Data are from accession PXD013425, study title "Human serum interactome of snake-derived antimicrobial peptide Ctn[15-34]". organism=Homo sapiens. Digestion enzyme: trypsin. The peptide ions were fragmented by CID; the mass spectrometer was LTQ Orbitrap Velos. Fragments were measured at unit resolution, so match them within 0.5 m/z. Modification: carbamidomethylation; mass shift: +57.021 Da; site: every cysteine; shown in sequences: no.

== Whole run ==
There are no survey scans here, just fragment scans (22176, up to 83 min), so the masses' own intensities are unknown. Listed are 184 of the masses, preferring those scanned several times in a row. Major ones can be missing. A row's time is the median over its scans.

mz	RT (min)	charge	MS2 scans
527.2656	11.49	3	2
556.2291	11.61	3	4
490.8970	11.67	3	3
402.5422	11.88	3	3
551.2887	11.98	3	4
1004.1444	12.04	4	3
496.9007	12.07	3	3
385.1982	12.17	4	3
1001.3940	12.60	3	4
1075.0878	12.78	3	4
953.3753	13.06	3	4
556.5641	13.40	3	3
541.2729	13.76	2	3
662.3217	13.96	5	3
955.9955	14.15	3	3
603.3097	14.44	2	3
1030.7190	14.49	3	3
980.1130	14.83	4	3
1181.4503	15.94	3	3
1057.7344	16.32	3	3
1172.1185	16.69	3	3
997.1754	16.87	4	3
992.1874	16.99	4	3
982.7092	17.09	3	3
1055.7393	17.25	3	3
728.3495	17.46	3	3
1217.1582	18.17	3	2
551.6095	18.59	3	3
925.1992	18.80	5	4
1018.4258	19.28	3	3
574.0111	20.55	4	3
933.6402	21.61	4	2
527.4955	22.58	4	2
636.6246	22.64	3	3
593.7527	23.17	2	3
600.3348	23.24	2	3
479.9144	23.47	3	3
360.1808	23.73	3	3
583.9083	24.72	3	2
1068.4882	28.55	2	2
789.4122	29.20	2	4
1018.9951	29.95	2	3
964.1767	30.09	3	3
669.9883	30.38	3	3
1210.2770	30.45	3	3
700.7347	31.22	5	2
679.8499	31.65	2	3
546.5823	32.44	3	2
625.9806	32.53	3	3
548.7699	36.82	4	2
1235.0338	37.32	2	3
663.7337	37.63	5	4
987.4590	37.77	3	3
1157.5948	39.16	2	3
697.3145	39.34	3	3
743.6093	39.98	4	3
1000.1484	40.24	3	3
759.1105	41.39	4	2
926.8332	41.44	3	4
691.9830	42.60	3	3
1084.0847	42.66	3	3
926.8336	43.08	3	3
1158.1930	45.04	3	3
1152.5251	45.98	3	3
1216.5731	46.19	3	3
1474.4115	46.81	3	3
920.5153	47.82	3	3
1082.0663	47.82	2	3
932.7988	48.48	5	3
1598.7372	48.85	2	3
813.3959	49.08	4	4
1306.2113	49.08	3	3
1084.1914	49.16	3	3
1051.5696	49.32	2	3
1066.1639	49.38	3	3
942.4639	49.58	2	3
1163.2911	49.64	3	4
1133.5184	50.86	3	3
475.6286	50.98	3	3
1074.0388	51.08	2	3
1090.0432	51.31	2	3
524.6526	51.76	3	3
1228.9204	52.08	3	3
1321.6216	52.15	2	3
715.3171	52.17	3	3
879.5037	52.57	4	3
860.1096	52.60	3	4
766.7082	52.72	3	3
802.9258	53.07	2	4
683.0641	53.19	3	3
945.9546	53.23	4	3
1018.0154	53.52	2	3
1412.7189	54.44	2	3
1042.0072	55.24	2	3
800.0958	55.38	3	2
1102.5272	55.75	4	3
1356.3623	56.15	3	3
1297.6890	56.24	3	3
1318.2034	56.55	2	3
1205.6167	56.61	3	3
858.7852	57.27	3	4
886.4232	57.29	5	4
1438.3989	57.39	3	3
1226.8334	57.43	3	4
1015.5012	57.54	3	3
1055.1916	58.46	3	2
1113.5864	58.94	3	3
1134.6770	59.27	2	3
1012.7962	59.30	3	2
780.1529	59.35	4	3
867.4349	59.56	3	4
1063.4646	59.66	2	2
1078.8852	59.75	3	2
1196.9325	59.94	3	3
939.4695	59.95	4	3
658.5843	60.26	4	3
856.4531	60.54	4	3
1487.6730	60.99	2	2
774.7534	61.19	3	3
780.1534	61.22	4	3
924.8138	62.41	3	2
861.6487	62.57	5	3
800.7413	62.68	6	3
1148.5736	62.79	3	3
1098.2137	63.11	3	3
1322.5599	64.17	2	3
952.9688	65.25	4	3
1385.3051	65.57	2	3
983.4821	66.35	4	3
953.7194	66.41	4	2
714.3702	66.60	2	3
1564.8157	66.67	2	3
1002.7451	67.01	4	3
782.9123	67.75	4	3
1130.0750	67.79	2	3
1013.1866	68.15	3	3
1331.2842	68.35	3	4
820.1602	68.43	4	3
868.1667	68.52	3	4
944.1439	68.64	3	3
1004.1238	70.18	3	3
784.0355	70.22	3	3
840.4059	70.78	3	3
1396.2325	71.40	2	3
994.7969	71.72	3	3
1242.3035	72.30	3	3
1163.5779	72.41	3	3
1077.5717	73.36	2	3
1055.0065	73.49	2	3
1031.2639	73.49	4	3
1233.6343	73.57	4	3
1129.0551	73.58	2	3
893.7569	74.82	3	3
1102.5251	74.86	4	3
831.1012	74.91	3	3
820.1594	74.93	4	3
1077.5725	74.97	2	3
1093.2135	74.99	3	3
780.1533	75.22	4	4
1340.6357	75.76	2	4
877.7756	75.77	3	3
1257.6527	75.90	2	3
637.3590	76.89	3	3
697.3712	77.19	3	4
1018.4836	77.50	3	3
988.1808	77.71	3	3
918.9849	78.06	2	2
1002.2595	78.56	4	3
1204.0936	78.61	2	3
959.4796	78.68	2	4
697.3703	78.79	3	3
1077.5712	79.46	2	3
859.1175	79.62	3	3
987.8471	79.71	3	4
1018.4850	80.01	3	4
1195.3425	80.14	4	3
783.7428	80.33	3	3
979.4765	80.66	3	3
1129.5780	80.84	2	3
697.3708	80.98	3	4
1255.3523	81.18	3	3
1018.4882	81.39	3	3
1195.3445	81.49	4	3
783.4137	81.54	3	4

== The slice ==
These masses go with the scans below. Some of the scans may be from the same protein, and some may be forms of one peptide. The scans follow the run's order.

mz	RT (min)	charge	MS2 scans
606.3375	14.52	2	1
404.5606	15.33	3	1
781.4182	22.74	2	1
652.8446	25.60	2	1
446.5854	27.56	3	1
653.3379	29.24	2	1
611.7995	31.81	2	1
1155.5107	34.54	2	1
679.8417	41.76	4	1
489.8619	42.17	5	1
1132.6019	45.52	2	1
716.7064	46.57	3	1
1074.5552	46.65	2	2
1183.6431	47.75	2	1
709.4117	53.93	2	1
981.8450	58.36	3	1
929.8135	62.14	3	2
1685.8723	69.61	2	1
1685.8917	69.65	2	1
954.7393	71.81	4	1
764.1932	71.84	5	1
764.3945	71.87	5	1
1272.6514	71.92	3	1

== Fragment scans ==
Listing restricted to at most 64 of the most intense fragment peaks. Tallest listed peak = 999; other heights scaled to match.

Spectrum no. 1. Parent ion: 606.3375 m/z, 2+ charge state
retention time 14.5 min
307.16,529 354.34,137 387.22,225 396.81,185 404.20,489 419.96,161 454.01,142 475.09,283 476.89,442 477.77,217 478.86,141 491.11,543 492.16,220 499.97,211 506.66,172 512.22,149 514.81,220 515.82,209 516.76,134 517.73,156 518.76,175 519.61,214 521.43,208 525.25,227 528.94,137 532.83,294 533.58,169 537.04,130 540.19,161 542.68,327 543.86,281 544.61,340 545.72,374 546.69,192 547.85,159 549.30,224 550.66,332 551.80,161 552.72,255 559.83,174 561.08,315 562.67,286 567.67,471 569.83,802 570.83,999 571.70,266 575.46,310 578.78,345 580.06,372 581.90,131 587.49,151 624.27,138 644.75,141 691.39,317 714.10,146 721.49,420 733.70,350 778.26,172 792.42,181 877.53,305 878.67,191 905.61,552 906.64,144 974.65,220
Labelled peaks: 307.16: y2; 691.39: y6; 521.43: b4; 721.49: b6; 792.42: b7; 905.61: b8; 404.20: b3-H2O; 906.64: b8+i
Interpretation: RKHVAEAICK
Assignment confidence: probable

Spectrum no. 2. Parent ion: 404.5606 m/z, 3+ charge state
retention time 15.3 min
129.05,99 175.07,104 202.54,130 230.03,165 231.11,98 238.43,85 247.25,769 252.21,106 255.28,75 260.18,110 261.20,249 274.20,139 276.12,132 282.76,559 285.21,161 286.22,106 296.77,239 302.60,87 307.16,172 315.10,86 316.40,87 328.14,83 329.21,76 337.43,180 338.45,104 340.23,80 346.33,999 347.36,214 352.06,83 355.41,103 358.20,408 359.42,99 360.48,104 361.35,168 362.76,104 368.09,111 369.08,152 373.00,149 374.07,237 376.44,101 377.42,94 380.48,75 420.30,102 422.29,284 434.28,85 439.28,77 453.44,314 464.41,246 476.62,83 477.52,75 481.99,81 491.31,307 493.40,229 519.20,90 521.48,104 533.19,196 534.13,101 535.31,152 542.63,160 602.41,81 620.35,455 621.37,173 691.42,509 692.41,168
Labelled peaks: 307.16: y2; 420.30: y3; 491.31: y4; 620.35: y5; 691.42: y6; 346.33: y6^2; 464.41: y8^2; 285.21: b2; 422.29: b3; 261.20: b4^2; 296.77: b5^2; 361.35: b6^2; 453.44: b8^2; 493.40: a4; 621.37: y5+i; 692.41: y6+i
Interpretation: RKHVAEAICK
Assignment confidence: confident

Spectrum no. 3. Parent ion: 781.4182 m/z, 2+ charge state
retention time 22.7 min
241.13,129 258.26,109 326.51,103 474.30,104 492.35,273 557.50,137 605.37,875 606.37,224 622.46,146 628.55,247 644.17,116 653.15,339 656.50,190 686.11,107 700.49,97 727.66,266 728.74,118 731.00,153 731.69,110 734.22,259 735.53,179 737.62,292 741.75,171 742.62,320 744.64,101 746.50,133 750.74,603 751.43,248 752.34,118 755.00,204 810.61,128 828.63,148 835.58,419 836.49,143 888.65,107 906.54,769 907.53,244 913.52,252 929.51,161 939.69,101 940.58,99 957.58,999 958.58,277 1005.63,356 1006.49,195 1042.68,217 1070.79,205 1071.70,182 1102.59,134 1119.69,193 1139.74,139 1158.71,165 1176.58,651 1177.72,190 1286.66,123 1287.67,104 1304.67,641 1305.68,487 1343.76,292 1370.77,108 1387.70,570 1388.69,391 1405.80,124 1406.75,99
Labelled peaks: 492.35: y4; 605.37: y5; 734.22: y6; 835.58: y7; 906.54: y8; 1005.63: y9; 1119.69: y10; 1176.58: y11; 1304.67: y12; 653.15: y12^2; 731.00: y13^2; 258.26: b2; 557.50: b5; 656.50: b6; 727.66: b7; 828.63: b8; 957.58: b9; 1070.79: b10; 1387.70: b13; 474.30: y4-H2O; 1102.59: y10-NH3; 1158.71: y11-H2O; 1286.66: y12-H2O; 241.13: b2-NH3; 810.61: b8-H2O; 939.69: b9-H2O; 1139.74: b11-H2O; 1370.77: b13-NH3; 628.55: a6; 606.37: y5+i; 728.74: b7+i; 836.49: y7+i; 907.53: y8+i; 958.58: b9+i; 1006.49: y9+i; 1177.72: y11+i; 1287.67: y12-H2O+i; 1305.68: y12+i; 1388.69: b13+i
Interpretation: TRKGNVATEISTER
Assignment confidence: confident

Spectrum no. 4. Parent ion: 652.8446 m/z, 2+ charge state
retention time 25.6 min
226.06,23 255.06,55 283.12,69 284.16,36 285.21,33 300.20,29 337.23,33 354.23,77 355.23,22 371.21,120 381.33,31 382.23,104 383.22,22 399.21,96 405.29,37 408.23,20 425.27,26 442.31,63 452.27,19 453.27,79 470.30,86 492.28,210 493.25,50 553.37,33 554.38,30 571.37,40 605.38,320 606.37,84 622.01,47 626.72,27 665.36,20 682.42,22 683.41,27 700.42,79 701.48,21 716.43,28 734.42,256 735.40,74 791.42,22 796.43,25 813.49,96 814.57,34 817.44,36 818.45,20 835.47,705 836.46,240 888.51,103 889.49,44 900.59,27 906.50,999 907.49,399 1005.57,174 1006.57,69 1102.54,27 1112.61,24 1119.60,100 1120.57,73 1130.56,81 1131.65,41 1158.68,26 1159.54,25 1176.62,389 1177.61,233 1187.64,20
Relative to scan 3, this peptide measures about 257.15 Da lighter. Recurring here: scan 3's y4, y5, y6, y7, y8, y9, y10 and y11. Moved by the same mass: scan 3's b5 to 300.20 (b3 here), b6 to 399.21 (b4 here), b7 to 470.30 (b5 here), b8 to 571.37 (b6 here), b9 to 700.42 (b7 here).
Labelled peaks: 405.29: y3; 492.28: y4; 605.38: y5; 734.42: y6; 835.47: y7; 906.50: y8; 1005.57: y9; 1119.60: y10; 1176.62: y11; 300.20: b3; 399.21: b4; 470.30: b5; 571.37: b6; 700.42: b7; 813.49: b8; 900.59: b9; 1130.56: b11; 716.43: y6-H2O; 817.44: y7-H2O; 888.51: y8-H2O; 1158.68: y11-H2O; 283.12: b3-NH3; 381.33: b4-H2O; 382.23: b4-NH3; 452.27: b5-H2O; 453.27: b5-NH3; 553.37: b6-H2O; 682.42: b7-H2O; 683.41: b7-NH3; 796.43: b8-NH3; 1112.61: b11-H2O; 371.21: a4; 442.31: a5; 383.22: b4-NH3+i; 493.25: y4+i; 606.37: y5+i; 701.48: b7+i; 735.40: y6+i; 814.57: b8+i; 836.46: y7+i; 907.49: y8+i; 1006.57: y9+i; 1120.57: y10+i; 1131.65: b11+i; 1177.61: y11+i
Interpretation: KGNVATEISTER
Assignment confidence: confident

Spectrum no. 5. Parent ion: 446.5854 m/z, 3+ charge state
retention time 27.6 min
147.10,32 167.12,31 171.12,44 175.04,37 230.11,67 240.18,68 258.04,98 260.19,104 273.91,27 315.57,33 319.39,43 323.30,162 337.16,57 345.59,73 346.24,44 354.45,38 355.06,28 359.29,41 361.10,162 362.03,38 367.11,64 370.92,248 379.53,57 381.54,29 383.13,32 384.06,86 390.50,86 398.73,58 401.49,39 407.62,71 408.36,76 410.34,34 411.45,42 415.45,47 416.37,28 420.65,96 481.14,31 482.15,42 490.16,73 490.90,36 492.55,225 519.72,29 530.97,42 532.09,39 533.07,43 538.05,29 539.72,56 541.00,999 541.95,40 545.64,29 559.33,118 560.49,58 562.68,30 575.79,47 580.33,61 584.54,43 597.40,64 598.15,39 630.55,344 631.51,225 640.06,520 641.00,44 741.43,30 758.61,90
Labelled peaks: 147.10: y1; 260.19: y2; 359.29: y3; 559.33: y5; 630.55: y6; 492.55: y9^2; 541.00: y10^2; 361.10: y10^3; 171.12: b2; 258.04: b3; 580.33: b6; 390.50: b8^2; 370.92: y7-H2O^2; 337.16: b4-H2O; 230.11: a3; 560.49: y5+i
Interpretation: ST(-18.01)SPPKQAEAVLK
Assignment confidence: possible
Next best: S(-18.01)TSPPKQAEAVLK - unlikely; STS(-18.01)PPKQAEAVLK - unlikely
The fragments leave the site open.

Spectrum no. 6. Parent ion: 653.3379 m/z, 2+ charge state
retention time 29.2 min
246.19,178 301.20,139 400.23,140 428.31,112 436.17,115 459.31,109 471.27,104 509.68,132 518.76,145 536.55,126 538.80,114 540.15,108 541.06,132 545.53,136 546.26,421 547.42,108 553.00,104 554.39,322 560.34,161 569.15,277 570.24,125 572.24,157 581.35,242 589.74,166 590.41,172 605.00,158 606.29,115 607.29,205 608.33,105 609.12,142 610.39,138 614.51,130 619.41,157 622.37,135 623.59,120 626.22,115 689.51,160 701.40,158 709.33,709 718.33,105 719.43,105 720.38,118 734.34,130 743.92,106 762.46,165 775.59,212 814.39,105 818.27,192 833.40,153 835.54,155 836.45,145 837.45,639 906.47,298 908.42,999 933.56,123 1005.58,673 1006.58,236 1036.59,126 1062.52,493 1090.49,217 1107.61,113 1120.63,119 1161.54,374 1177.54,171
Against scan 4, the neutral mass is about 0.99 Da heavier. Recurring here: that scan's y6, y7, y8 and y9.
Labelled peaks: 734.34: y6; 835.54: y7; 906.47: y8; 1005.58: y9; 1120.63: y10; 1177.54: y11; 301.20: b3; 400.23: b4; 471.27: b5; 572.24: b6; 701.40: b7; 814.39: b8; 554.39: b6-H2O; 1006.58: y9+i
Interpretation: KGN(+0.98)VATEISTER
Assignment confidence: confident

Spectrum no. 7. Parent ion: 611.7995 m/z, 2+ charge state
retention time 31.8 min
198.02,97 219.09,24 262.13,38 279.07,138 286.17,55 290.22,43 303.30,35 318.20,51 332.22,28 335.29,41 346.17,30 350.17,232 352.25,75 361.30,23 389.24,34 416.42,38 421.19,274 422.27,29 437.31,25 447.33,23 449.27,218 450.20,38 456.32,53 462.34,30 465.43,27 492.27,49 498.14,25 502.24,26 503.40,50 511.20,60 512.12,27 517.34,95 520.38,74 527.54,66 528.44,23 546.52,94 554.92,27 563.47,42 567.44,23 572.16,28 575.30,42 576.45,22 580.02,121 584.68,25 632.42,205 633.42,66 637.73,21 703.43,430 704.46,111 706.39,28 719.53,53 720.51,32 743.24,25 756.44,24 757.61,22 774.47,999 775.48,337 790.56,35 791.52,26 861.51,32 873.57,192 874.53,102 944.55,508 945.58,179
Labelled peaks: 303.30: y2; 416.42: y3; 517.34: y4; 632.42: y5; 703.43: y6; 352.25: y6^2; 774.47: y7; 873.57: y8; 437.31: y8^2; 944.55: y9; 546.52: y10^2; 279.07: b2; 350.17: b3; 449.27: b4; 520.38: b5; 706.39: b7; 286.17: y2-NH3; 756.44: y7-H2O; 332.22: b3-H2O; 502.24: b5-H2O; 421.19: a4; 492.27: a5; 450.20: b4+i; 633.42: y5+i; 704.46: y6+i; 775.48: y7+i; 874.53: y8+i; 945.58: y9+i
Interpretation: MM(+15.99)AVAADTLQR
Assignment confidence: likely
Next best: M(+15.99)MAVAADTLQR - unlikely
The fragments leave the site open.

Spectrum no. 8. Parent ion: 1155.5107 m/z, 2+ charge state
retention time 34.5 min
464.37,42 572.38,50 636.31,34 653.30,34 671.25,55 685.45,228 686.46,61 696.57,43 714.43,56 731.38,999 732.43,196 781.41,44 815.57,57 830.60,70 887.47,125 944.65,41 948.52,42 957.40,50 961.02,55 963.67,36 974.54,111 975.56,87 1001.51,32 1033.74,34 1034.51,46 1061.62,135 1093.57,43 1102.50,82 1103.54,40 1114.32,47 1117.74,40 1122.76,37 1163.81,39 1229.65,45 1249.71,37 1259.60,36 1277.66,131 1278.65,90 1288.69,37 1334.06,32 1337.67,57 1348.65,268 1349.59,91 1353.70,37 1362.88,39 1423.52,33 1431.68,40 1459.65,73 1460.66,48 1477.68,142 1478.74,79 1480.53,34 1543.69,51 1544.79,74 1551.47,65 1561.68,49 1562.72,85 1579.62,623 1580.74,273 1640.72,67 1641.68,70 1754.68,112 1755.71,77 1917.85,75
Labelled peaks: 731.38: y7; 887.47: y9; 974.54: y10; 1061.62: y11; 1277.66: y13; 1348.65: y14; 1477.68: y15; 1640.72: y16; 1754.68: y17; 1917.85: y18; 1249.71: b10; 1423.52: b12; 1480.53: b13; 1579.62: b14; 714.43: y7-NH3; 957.40: y10-NH3; 1259.60: y13-H2O; 1459.65: y15-H2O; 653.30: b5-NH3; 1561.68: b14-H2O; 1562.72: b14-NH3; 732.43: y7+i; 975.56: y10+i; 1278.65: y13+i; 1349.59: y14+i; 1478.74: y15+i; 1580.74: b14+i; 1641.68: y16+i; 1755.71: y17+i
Interpretation: KYTYNYEAESSSGVPGTADS(+27.99)R
Assignment confidence: possible
Next best: KYTYNYEAESSSGVPGT(+27.99)ADSR - unlikely
The fragments leave the site open.

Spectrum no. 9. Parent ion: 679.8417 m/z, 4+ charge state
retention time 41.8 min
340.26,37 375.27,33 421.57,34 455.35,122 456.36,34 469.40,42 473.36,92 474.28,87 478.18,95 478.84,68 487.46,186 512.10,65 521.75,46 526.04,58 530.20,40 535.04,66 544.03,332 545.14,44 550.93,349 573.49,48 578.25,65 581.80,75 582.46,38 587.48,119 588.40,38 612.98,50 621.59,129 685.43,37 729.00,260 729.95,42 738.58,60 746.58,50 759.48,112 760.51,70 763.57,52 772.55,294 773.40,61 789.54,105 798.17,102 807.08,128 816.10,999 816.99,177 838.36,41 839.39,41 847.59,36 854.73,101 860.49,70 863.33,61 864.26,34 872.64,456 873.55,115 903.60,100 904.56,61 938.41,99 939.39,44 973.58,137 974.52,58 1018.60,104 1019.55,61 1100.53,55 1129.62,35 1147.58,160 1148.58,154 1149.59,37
Labelled peaks: 729.00: y12^2; 772.55: y13^2; 816.10: y14^2; 872.64: y15^2; 759.48: b7; 860.49: b8; 973.58: b9; 487.46: b9^2; 544.03: b10^2; 587.48: b11^2; 738.58: b14^2; 807.08: y14-H2O^2; 760.51: b7+i; 974.52: b9+i
Interpretation: GM(+15.99)TRPLSTLISSSQSCQYTLDAKR
Assignment confidence: probable

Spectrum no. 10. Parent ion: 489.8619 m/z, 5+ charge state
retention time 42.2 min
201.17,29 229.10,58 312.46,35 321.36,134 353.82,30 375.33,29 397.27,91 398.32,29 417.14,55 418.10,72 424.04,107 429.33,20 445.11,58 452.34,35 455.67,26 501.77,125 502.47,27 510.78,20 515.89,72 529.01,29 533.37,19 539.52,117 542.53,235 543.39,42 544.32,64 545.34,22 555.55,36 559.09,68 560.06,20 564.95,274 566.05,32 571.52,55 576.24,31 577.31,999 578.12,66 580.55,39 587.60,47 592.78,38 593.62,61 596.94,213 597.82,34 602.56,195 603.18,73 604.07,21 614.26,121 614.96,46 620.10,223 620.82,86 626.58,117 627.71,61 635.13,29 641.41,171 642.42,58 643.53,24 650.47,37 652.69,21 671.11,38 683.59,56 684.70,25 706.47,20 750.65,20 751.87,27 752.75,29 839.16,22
Labelled peaks: 397.27: y3; 544.32: y4; 641.41: y5; 321.36: y5^2; 564.95: b14^3; 602.56: b15^3; 398.32: y3+i; 545.34: y4+i; 642.42: y5+i
Interpretation: KHVAEAICKEQHLFLPFSYK
Assignment confidence: probable

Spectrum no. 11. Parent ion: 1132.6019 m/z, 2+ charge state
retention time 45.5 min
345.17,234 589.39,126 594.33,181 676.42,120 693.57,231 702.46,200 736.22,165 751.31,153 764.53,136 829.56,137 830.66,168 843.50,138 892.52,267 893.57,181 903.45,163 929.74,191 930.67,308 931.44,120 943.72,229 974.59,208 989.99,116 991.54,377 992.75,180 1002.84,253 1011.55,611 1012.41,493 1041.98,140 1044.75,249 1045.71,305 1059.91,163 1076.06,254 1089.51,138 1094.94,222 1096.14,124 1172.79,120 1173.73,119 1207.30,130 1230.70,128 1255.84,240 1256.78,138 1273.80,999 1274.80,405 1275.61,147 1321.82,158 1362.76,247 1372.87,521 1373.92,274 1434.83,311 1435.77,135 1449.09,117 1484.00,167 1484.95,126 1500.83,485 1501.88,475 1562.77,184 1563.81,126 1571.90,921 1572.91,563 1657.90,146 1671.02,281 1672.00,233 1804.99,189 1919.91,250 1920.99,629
Labelled peaks: 345.17: y3; 589.39: y5; 702.46: y6; 830.66: y7; 943.72: y8; 1044.75: y9; 1172.79: y10; 1273.80: y11; 1372.87: y12; 1500.83: y13; 1571.90: y14; 1671.02: y15; 1011.55: y18^2; 594.33: b5; 764.53: b7; 892.52: b8; 991.54: b9; 1321.82: b12; 1434.83: b13; 1562.77: b14; 1804.99: b16; 1255.84: y11-H2O; 676.42: b6-NH3; 974.59: b9-NH3; 1657.90: b15-H2O; 893.57: b8+i; 1274.80: y11+i; 1373.92: y12+i; 1435.77: b13+i; 1501.88: y13+i; 1563.81: b14+i; 1572.91: y14+i; 1672.00: y15+i
Interpretation: NKYGMVAQVTQTLKLEDTPK
Assignment confidence: confident

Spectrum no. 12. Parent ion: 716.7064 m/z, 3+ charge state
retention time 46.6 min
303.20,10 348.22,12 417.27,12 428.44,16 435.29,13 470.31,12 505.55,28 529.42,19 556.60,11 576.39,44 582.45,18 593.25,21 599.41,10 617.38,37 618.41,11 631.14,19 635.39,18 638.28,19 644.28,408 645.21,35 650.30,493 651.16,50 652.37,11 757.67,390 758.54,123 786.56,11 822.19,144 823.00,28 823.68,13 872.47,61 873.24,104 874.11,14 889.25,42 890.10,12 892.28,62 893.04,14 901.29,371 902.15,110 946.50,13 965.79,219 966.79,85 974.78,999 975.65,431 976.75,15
Labelled peaks: 757.67: y14^2; 505.55: y14^3; 822.19: y15^2; 872.47: y16^2; 974.78: y18^2; 650.30: y18^3; 617.38: b6-H2O; 901.29: y17^2 or y9; 965.79: b18^2 or y18-H2O^2; 618.41: b6-H2O+i
Interpretation: TVFGTEPDMIRDGSTIPIAK
Assignment confidence: confident

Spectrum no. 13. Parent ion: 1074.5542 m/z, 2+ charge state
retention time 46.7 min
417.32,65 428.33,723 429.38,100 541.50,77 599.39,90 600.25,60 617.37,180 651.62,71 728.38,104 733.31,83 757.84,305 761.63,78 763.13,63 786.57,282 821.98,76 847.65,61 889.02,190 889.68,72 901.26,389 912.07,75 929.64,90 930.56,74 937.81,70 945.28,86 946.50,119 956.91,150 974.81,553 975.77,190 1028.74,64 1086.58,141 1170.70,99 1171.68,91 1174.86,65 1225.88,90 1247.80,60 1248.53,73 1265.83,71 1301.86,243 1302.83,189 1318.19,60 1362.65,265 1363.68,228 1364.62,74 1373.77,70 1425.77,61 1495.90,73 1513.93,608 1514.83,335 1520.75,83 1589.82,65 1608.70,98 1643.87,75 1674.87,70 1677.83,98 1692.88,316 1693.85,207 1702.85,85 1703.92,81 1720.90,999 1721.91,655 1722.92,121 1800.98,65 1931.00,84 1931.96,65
Same neutral mass as scan 12, at another charge and at about the same time. Shared peaks include scan 12's y14^2, y15^2 and y18^2.
Labelled peaks: 428.33: y4; 541.50: y5; 786.57: y8; 1170.70: y11; 1301.86: y12; 651.62: y12^2; 1513.93: y14; 757.84: y14^2; 821.98: y15^2; 901.26: y17^2; 974.81: y18^2; 1247.80: b11; 1362.65: b12; 1720.90: b16; 1931.00: b18; 1495.90: y14-H2O; 617.37: b6-H2O; 1589.82: b15-H2O; 1702.85: b16-H2O; 1692.88: a16; 429.38: y4+i; 1171.68: y11+i; 1302.83: y12+i; 1363.68: b12+i; 1514.83: y14+i; 1703.92: b16-H2O+i; 1721.91: b16+i; 1931.96: b18+i
Interpretation: TVFGTEPDMIRDGSTIPIAK
Assignment confidence: confident

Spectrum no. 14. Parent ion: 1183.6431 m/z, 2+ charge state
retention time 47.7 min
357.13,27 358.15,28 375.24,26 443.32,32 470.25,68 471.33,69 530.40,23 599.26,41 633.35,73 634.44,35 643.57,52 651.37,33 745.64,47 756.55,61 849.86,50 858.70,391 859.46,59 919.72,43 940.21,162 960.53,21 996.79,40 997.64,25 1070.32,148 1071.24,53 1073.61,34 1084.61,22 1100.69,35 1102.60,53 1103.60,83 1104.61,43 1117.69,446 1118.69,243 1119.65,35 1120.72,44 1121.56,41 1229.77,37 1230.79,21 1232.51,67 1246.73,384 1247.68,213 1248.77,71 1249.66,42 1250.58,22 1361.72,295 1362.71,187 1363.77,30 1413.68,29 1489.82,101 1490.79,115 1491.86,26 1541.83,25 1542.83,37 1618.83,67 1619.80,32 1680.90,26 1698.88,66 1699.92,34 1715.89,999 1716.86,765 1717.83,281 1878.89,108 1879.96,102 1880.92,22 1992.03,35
Labelled peaks: 530.40: y4; 643.57: y5; 756.55: y6; 919.72: y7; 1117.69: y9; 1246.73: y10; 1361.72: y11; 1489.82: y12; 745.64: y12^2; 1618.83: y13; 1715.89: y14; 858.70: y14^2; 1878.89: y15; 940.21: y15^2; 1992.03: y16; 1070.32: y17^2; 375.24: b3; 651.37: b5; 1100.69: y9-NH3; 1698.88: y14-NH3; 357.13: b3-H2O; 358.15: b3-NH3; 470.25: b4-H2O; 471.33: b4-NH3; 633.35: b5-H2O; 1102.60: b9-H2O; 1103.60: b9-NH3; 1232.51: b10-NH3; 1104.61: b9-NH3+i; 1118.69: y9+i; 1247.68: y10+i; 1362.71: y11+i; 1490.79: y12+i; 1619.80: y13+i; 1699.92: y14-NH3+i; 1716.86: y14+i; 1879.96: y15+i
Interpretation: QVFLYPEKDEPTYILNIKR
Assignment confidence: confident

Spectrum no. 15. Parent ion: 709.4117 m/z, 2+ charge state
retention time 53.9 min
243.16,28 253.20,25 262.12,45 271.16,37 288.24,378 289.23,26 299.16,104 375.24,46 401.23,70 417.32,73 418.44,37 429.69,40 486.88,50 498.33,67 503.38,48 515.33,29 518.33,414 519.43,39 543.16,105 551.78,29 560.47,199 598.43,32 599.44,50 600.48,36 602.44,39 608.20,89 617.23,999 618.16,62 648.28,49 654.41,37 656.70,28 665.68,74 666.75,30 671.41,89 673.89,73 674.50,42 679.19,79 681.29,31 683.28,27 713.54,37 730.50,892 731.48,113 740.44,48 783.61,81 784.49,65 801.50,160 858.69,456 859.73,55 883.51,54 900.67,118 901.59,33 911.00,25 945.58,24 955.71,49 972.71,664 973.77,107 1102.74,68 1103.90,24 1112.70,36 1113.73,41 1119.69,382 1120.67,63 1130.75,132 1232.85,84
Labelled peaks: 288.24: y2; 417.32: y3; 518.33: y4; 730.50: y6; 858.69: y7; 972.71: y8; 486.88: y8^2; 1119.69: y9; 1232.85: y10; 299.16: b3; 801.50: b7; 900.67: b8; 1130.75: b10; 599.44: y5-H2O; 713.54: y6-NH3; 955.71: y8-NH3; 608.20: y10-H2O^2; 543.16: b5-NH3; 671.41: b6-NH3; 783.61: b7-H2O; 883.51: b8-NH3; 1112.70: b10-H2O; 1113.73: b10-NH3; 560.47: b5 or y9^2; 617.23: y5 or y10^2; 519.43: y4+i; 731.48: y6+i; 859.73: y7+i; 901.59: b8+i; 973.77: y8+i; 1120.67: y9+i
Interpretation: ANLFNKLVTELR
Assignment confidence: confident

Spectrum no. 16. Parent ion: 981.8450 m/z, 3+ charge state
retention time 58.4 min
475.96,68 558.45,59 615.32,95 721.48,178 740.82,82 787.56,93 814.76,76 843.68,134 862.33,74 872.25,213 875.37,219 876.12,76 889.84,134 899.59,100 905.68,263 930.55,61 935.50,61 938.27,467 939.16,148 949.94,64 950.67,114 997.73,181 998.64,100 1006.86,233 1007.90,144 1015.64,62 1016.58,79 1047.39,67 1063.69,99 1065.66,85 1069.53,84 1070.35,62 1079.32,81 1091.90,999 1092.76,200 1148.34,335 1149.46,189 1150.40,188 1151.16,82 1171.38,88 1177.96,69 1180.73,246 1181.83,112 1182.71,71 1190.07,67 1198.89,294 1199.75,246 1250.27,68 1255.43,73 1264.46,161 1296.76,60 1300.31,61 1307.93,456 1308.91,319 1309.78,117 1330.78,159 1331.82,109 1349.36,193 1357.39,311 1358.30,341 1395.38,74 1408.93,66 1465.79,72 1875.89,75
Labelled peaks: 558.45: y5; 721.48: y6; 950.67: y8; 475.96: y8^2; 1065.66: y9; 1180.73: y10; 889.84: y15^2; 1006.86: y17^2; 1091.90: y19^2; 1148.34: y20^2; 1198.89: y21^2; 1264.46: y22^2; 1307.93: y23^2; 872.25: y23^3; 1357.39: y24^2; 1069.53: b10; 1465.79: b13; 1250.27: b22^2; 787.56: y14-H2O^2; 938.27: y16^2 or y25^3; 997.73: b18^2 or y17-H2O^2; 1070.35: b10+i; 1181.83: y10+i
Interpretation: MVVSMTLGLHPWIANIDDTQYLAAKR
Assignment confidence: confident

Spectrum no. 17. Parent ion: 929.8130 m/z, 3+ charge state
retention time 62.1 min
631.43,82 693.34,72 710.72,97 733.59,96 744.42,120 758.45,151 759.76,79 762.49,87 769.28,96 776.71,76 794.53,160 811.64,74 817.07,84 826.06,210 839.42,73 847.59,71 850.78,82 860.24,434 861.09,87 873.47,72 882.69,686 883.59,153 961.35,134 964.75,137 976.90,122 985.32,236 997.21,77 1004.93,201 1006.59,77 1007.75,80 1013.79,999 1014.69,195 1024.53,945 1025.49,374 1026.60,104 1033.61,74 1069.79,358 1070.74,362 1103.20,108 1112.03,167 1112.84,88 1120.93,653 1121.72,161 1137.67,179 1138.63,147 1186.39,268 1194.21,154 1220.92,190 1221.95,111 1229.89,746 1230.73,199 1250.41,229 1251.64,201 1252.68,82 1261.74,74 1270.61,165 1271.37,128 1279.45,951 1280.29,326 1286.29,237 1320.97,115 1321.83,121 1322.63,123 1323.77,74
Against scan 16, this peptide measures about 156.10 Da lighter. Recurring here: scan 16's b22^2. Moved by the same mass, divided by the ion's charge: that scan's y8 to 794.53 (y7 here), y10 to 1024.53 (y9 here), y15^2 to 811.64 (y14^2 here), y19^2 to 1013.79 (y18^2 here), y21^2 to 1120.93 (y20^2 here).
Labelled peaks: 693.34: y6; 794.53: y7; 1024.53: y9; 1137.67: y10; 1322.63: y12; 811.64: y14^2; 860.24: y15^2; 985.32: y17^2; 1013.79: y18^2; 1120.93: y20^2; 1186.39: y21^2; 1229.89: y22^2; 1279.45: y23^2; 762.49: b7; 733.59: b13^2; 769.28: b14^2; 826.06: b15^2; 882.69: b16^2; 1250.41: b22^2; 1006.59: y9-H2O; 631.43: b6-H2O; 744.42: b7-H2O; 873.47: b16-H2O^2; 1103.20: b20-H2O^2; 1069.79: b10 or y19^2; 1025.49: y9+i; 1138.63: y10+i; 1323.77: y12+i
Interpretation: MVVSMTLGLHPWIANIDDTQYLAAK
Assignment confidence: confident

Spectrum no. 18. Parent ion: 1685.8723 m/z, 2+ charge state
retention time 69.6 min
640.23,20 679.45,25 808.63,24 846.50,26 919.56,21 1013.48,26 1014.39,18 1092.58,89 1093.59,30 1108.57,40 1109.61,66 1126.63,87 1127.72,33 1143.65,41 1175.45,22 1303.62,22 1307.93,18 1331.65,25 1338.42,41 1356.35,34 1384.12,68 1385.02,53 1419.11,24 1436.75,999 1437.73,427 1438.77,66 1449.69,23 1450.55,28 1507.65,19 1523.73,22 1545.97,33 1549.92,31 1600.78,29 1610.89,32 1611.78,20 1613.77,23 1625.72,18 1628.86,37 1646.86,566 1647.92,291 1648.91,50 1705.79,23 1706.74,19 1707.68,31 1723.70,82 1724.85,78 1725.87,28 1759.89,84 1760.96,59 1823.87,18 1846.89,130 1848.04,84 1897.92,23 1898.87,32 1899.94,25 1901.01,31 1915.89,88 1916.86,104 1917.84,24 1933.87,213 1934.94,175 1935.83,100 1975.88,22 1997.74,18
Labelled peaks: 846.50: y8; 1143.65: y11; 1436.75: y14; 1549.92: y15; 1646.86: y16; 1759.89: y17; 1846.89: y18; 1356.35: y26^2; 1600.78: y31^2; 1126.63: b11; 1338.42: b13; 1628.86: y16-H2O; 1108.57: b11-H2O; 1109.61: b11-NH3; 1507.65: b15-NH3; 1707.68: b17-NH3; 1127.72: b11+i; 1437.73: y14+i; 1647.92: y16+i; 1760.96: y17+i; 1848.04: y18+i
Interpretation: VASVDMGPQQLPDGQ(+0.98)SLPIPPVILAELGSDPTK
Assignment confidence: likely

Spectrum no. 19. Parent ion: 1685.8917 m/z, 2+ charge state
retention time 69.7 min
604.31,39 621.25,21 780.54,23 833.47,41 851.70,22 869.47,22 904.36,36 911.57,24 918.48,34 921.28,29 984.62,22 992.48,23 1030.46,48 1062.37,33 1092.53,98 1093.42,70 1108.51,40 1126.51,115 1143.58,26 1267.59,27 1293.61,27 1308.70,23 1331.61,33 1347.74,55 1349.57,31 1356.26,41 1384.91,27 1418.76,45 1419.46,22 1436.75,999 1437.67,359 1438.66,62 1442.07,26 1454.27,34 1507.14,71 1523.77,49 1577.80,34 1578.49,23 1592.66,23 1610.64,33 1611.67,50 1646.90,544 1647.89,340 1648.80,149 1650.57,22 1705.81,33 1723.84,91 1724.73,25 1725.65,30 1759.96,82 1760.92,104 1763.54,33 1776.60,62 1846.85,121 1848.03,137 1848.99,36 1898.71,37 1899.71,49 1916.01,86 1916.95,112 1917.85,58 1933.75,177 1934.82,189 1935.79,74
Labelled peaks: 604.31: y6; 1030.46: y10; 1143.58: y11; 1436.75: y14; 1646.90: y16; 1759.96: y17; 1846.85: y18; 1126.51: b11; 1523.77: b15; 1610.64: b16; 1723.84: b17; 1933.75: b19; 1418.76: y14-H2O; 1108.51: b11-H2O; 1592.66: b16-H2O; 1705.81: b17-H2O; 1916.01: b19-H2O; 1916.95: b19-NH3; 1437.67: y14+i; 1647.89: y16+i; 1724.73: b17+i; 1760.92: y17+i; 1848.03: y18+i; 1917.85: b19-NH3+i; 1934.82: b19+i
Interpretation: VASVDMGPQQLPDGQSLPIPPVILAELGSDPTK selected as M+1
Assignment confidence: probable

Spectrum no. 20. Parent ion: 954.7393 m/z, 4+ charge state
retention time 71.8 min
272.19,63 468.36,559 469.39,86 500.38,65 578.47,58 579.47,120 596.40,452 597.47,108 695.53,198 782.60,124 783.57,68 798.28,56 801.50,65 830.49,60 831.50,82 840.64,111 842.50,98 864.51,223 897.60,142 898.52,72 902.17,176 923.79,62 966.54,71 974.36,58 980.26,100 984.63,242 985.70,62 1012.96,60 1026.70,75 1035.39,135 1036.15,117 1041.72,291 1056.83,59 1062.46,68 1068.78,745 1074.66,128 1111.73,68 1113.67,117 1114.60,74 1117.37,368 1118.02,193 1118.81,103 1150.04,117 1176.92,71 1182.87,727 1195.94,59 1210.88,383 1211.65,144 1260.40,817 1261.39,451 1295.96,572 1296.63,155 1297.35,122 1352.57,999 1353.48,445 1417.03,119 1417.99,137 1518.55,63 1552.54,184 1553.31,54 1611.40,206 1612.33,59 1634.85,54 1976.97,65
Labelled peaks: 272.19: y2; 468.36: y4; 596.40: y5; 695.53: y6; 782.60: y7; 897.60: y8; 984.63: y9; 1113.67: y10; 1634.85: b13; 1976.97: b16; 1118.02: b18^2; 1210.88: b19^2; 1260.40: b20^2; 840.64: b20^3; 1295.96: b21^2; 864.51: b21^3; 1352.57: b22^2; 902.17: b22^3; 1417.03: b23^2; 1074.66: b27^3; 578.47: y5-H2O; 579.47: y5-NH3; 966.54: y9-H2O; 1552.54: b26-H2O^2; 980.26: b16-H2O^2 or y25^3; 469.39: y4+i; 597.47: y5+i; 783.57: y7+i; 898.52: y8+i; 985.70: y9+i; 1114.60: y10+i
Interpretation: VFQYIDLHQDEFVQTLKEWVAIESDSVQPVPR
Assignment confidence: probable

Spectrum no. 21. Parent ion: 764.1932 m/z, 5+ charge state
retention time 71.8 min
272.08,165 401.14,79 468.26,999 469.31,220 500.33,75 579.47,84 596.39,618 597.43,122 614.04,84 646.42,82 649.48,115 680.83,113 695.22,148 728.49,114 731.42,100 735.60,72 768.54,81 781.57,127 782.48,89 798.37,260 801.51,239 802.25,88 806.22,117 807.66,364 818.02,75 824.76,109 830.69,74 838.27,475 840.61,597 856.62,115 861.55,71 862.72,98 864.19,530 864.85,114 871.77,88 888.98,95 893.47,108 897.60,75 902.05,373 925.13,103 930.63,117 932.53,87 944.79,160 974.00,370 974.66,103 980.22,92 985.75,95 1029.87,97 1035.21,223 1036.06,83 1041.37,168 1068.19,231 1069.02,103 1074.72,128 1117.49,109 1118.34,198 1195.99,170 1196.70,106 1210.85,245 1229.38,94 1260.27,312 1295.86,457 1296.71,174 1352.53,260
Labelled peaks: 272.08: y2; 468.26: y4; 596.39: y5; 695.22: y6; 897.60: y8; 649.48: y12^2; 856.62: y15^2; 768.54: b12^2; 818.02: b13^2; 932.53: b15^2; 1117.49: b18^2; 1210.85: b19^2; 807.66: b19^3; 1260.27: b20^2; 840.61: b20^3; 1295.86: b21^2; 864.19: b21^3; 1352.53: b22^2; 902.05: b22^3; 974.00: b24^3; 1041.37: b26^3; 861.55: b7-H2O; 614.04: y11^2 or y16^3; 469.31: y4+i; 597.43: y5+i
Interpretation: VFQYIDLHQDEFVQTLKEWVAIESDSVQPVPR selected as M+1
Assignment confidence: confident

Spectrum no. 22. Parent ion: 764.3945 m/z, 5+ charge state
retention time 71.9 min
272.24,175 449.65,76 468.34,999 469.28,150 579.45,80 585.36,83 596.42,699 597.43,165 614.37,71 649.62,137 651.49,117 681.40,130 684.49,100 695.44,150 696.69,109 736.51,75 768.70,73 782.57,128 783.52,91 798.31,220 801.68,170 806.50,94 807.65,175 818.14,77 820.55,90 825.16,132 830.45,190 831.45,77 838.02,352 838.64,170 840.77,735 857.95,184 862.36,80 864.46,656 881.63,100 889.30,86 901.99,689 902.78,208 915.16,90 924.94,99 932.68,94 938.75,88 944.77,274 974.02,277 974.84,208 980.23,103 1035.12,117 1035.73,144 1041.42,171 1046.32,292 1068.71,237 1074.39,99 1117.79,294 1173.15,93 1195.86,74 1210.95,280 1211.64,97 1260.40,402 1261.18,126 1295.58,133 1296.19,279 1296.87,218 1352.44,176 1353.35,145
Labelled peaks: 272.24: y2; 468.34: y4; 596.42: y5; 695.44: y6; 782.57: y7; 449.65: y8^2; 649.62: y12^2; 651.49: b5; 768.70: b12^2; 818.14: b13^2; 932.68: b15^2; 1117.79: b18^2; 1210.95: b19^2; 807.65: b19^3; 1260.40: b20^2; 840.77: b20^3; 1295.58: b21^2; 864.46: b21^3; 1352.44: b22^2; 901.99: b22^3; 1041.42: b26^3; 1074.39: b27^3; 579.45: y5-NH3; 980.23: b16-H2O^2 or y25^3; 469.28: y4+i; 597.43: y5+i
Interpretation: VFQYIDLHQDEFVQTLKEWVAIESDSVQPVPR selected as M+2
Assignment confidence: probable

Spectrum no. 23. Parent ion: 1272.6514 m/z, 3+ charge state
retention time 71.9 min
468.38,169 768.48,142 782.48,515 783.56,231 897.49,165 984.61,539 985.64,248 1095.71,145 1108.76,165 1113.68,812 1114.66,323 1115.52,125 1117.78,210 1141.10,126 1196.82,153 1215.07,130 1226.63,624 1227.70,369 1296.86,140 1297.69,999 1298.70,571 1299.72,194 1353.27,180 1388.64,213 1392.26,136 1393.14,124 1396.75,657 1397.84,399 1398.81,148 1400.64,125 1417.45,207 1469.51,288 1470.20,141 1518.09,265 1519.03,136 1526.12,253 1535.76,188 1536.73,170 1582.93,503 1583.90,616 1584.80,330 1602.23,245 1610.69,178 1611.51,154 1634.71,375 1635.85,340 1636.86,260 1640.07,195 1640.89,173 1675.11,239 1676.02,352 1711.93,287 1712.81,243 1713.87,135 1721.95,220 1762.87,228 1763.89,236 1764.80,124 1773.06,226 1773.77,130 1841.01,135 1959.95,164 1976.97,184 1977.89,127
Same neutral mass as scan 20, in a different charge state and at about the same time. Shared peaks include scan 20's b13, b16, b18^2, y4, y7, y8, y9 and y10.
Labelled peaks: 468.38: y4; 782.48: y7; 897.49: y8; 984.61: y9; 1113.68: y10; 1226.63: y11; 1297.69: y12; 1396.75: y13; 1582.93: y14; 1711.93: y15; 1141.10: y20^2; 1400.64: y24^2; 1469.51: y25^2; 1526.12: y26^2; 1640.07: y28^2; 1388.64: b11; 1535.76: b12; 768.48: b12^2; 1634.71: b13; 1762.87: b14; 1976.97: b16; 1117.78: b18^2; 1518.09: b25^2; 1610.69: b27^2; 1675.11: b28^2; 1773.06: b30^2; 1959.95: b16-NH3; 1108.76: b18-H2O^2; 1215.07: y21^2 or b31^3; 783.56: y7+i; 985.64: y9+i; 1114.66: y10+i; 1227.70: y11+i; 1298.70: y12+i; 1397.84: y13+i; 1536.73: b12+i; 1635.85: b13+i; 1712.81: y15+i; 1763.89: b14+i; 1977.89: b16+i
Interpretation: VFQYIDLHQDEFVQTLKEWVAIESDSVQPVPR
Assignment confidence: confident

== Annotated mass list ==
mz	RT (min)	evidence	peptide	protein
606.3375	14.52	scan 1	RKHVAEAICK	APOB
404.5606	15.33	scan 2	RKHVAEAICK	APOB
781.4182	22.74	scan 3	TRKGNVATEISTER	APOB
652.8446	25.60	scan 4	KGNVATEISTER	APOB
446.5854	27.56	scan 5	ST(-18.01)SPPKQAEAVLK (site uncertain)	APOB
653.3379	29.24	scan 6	KGN(+0.98)VATEISTER	APOB
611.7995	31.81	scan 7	MM(+15.99)AVAADTLQR (site uncertain)	CNDP1
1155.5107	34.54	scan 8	KYTYNYEAESSSGVPGTADS(+27.99)R (site uncertain)	APOB
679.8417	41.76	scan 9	GM(+15.99)TRPLSTLISSSQSCQYTLDAKR	APOB
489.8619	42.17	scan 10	KHVAEAICKEQHLFLPFSYK	APOB
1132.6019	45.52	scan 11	NKYGMVAQVTQTLKLEDTPK	APOB
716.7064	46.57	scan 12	TVFGTEPDMIRDGSTIPIAK	CNDP1
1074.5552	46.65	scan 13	TVFGTEPDMIRDGSTIPIAK	CNDP1
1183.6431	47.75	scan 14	QVFLYPEKDEPTYILNIKR	APOB
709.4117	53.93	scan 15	ANLFNKLVTELR	APOB
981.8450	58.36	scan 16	MVVSMTLGLHPWIANIDDTQYLAAKR	CNDP1
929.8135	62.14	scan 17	MVVSMTLGLHPWIANIDDTQYLAAK	CNDP1
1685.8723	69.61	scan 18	VASVDMGPQQLPDGQ(+0.98)SLPIPPVILAELGSDPTK (uncertain)	CNDP1, if the peptide is right
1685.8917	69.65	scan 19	VASVDMGPQQLPDGQSLPIPPVILAELGSDPTK selected as M+1	CNDP1
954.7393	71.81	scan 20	VFQYIDLHQDEFVQTLKEWVAIESDSVQPVPR	CNDP1
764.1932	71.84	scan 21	VFQYIDLHQDEFVQTLKEWVAIESDSVQPVPR selected as M+1	CNDP1
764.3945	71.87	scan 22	VFQYIDLHQDEFVQTLKEWVAIESDSVQPVPR selected as M+2	CNDP1
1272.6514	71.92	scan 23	VFQYIDLHQDEFVQTLKEWVAIESDSVQPVPR	CNDP1

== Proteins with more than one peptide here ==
- Scans 1, 2, 3, 4, 5, 6, 8, 9, 10, 11, 14 and 15: 10 peptides of Apolipoprotein B-100 (APOB, P04114). These scans cover residues 51-71, 140-158, 194-207, 230-293, 315-327 and 345-356 of its 4563 residues.
- Scans 7, 12, 13, 16, 17, 19, 20, 21, 22 and 23: 6 peptides of Beta-Ala-His dipeptidase (CNDP1, Q96KN2). These scans cover residues 38-69, 77-87, 92-124, 407-432 and 436-455 of its 507 residues. Scan 18 may belong here too.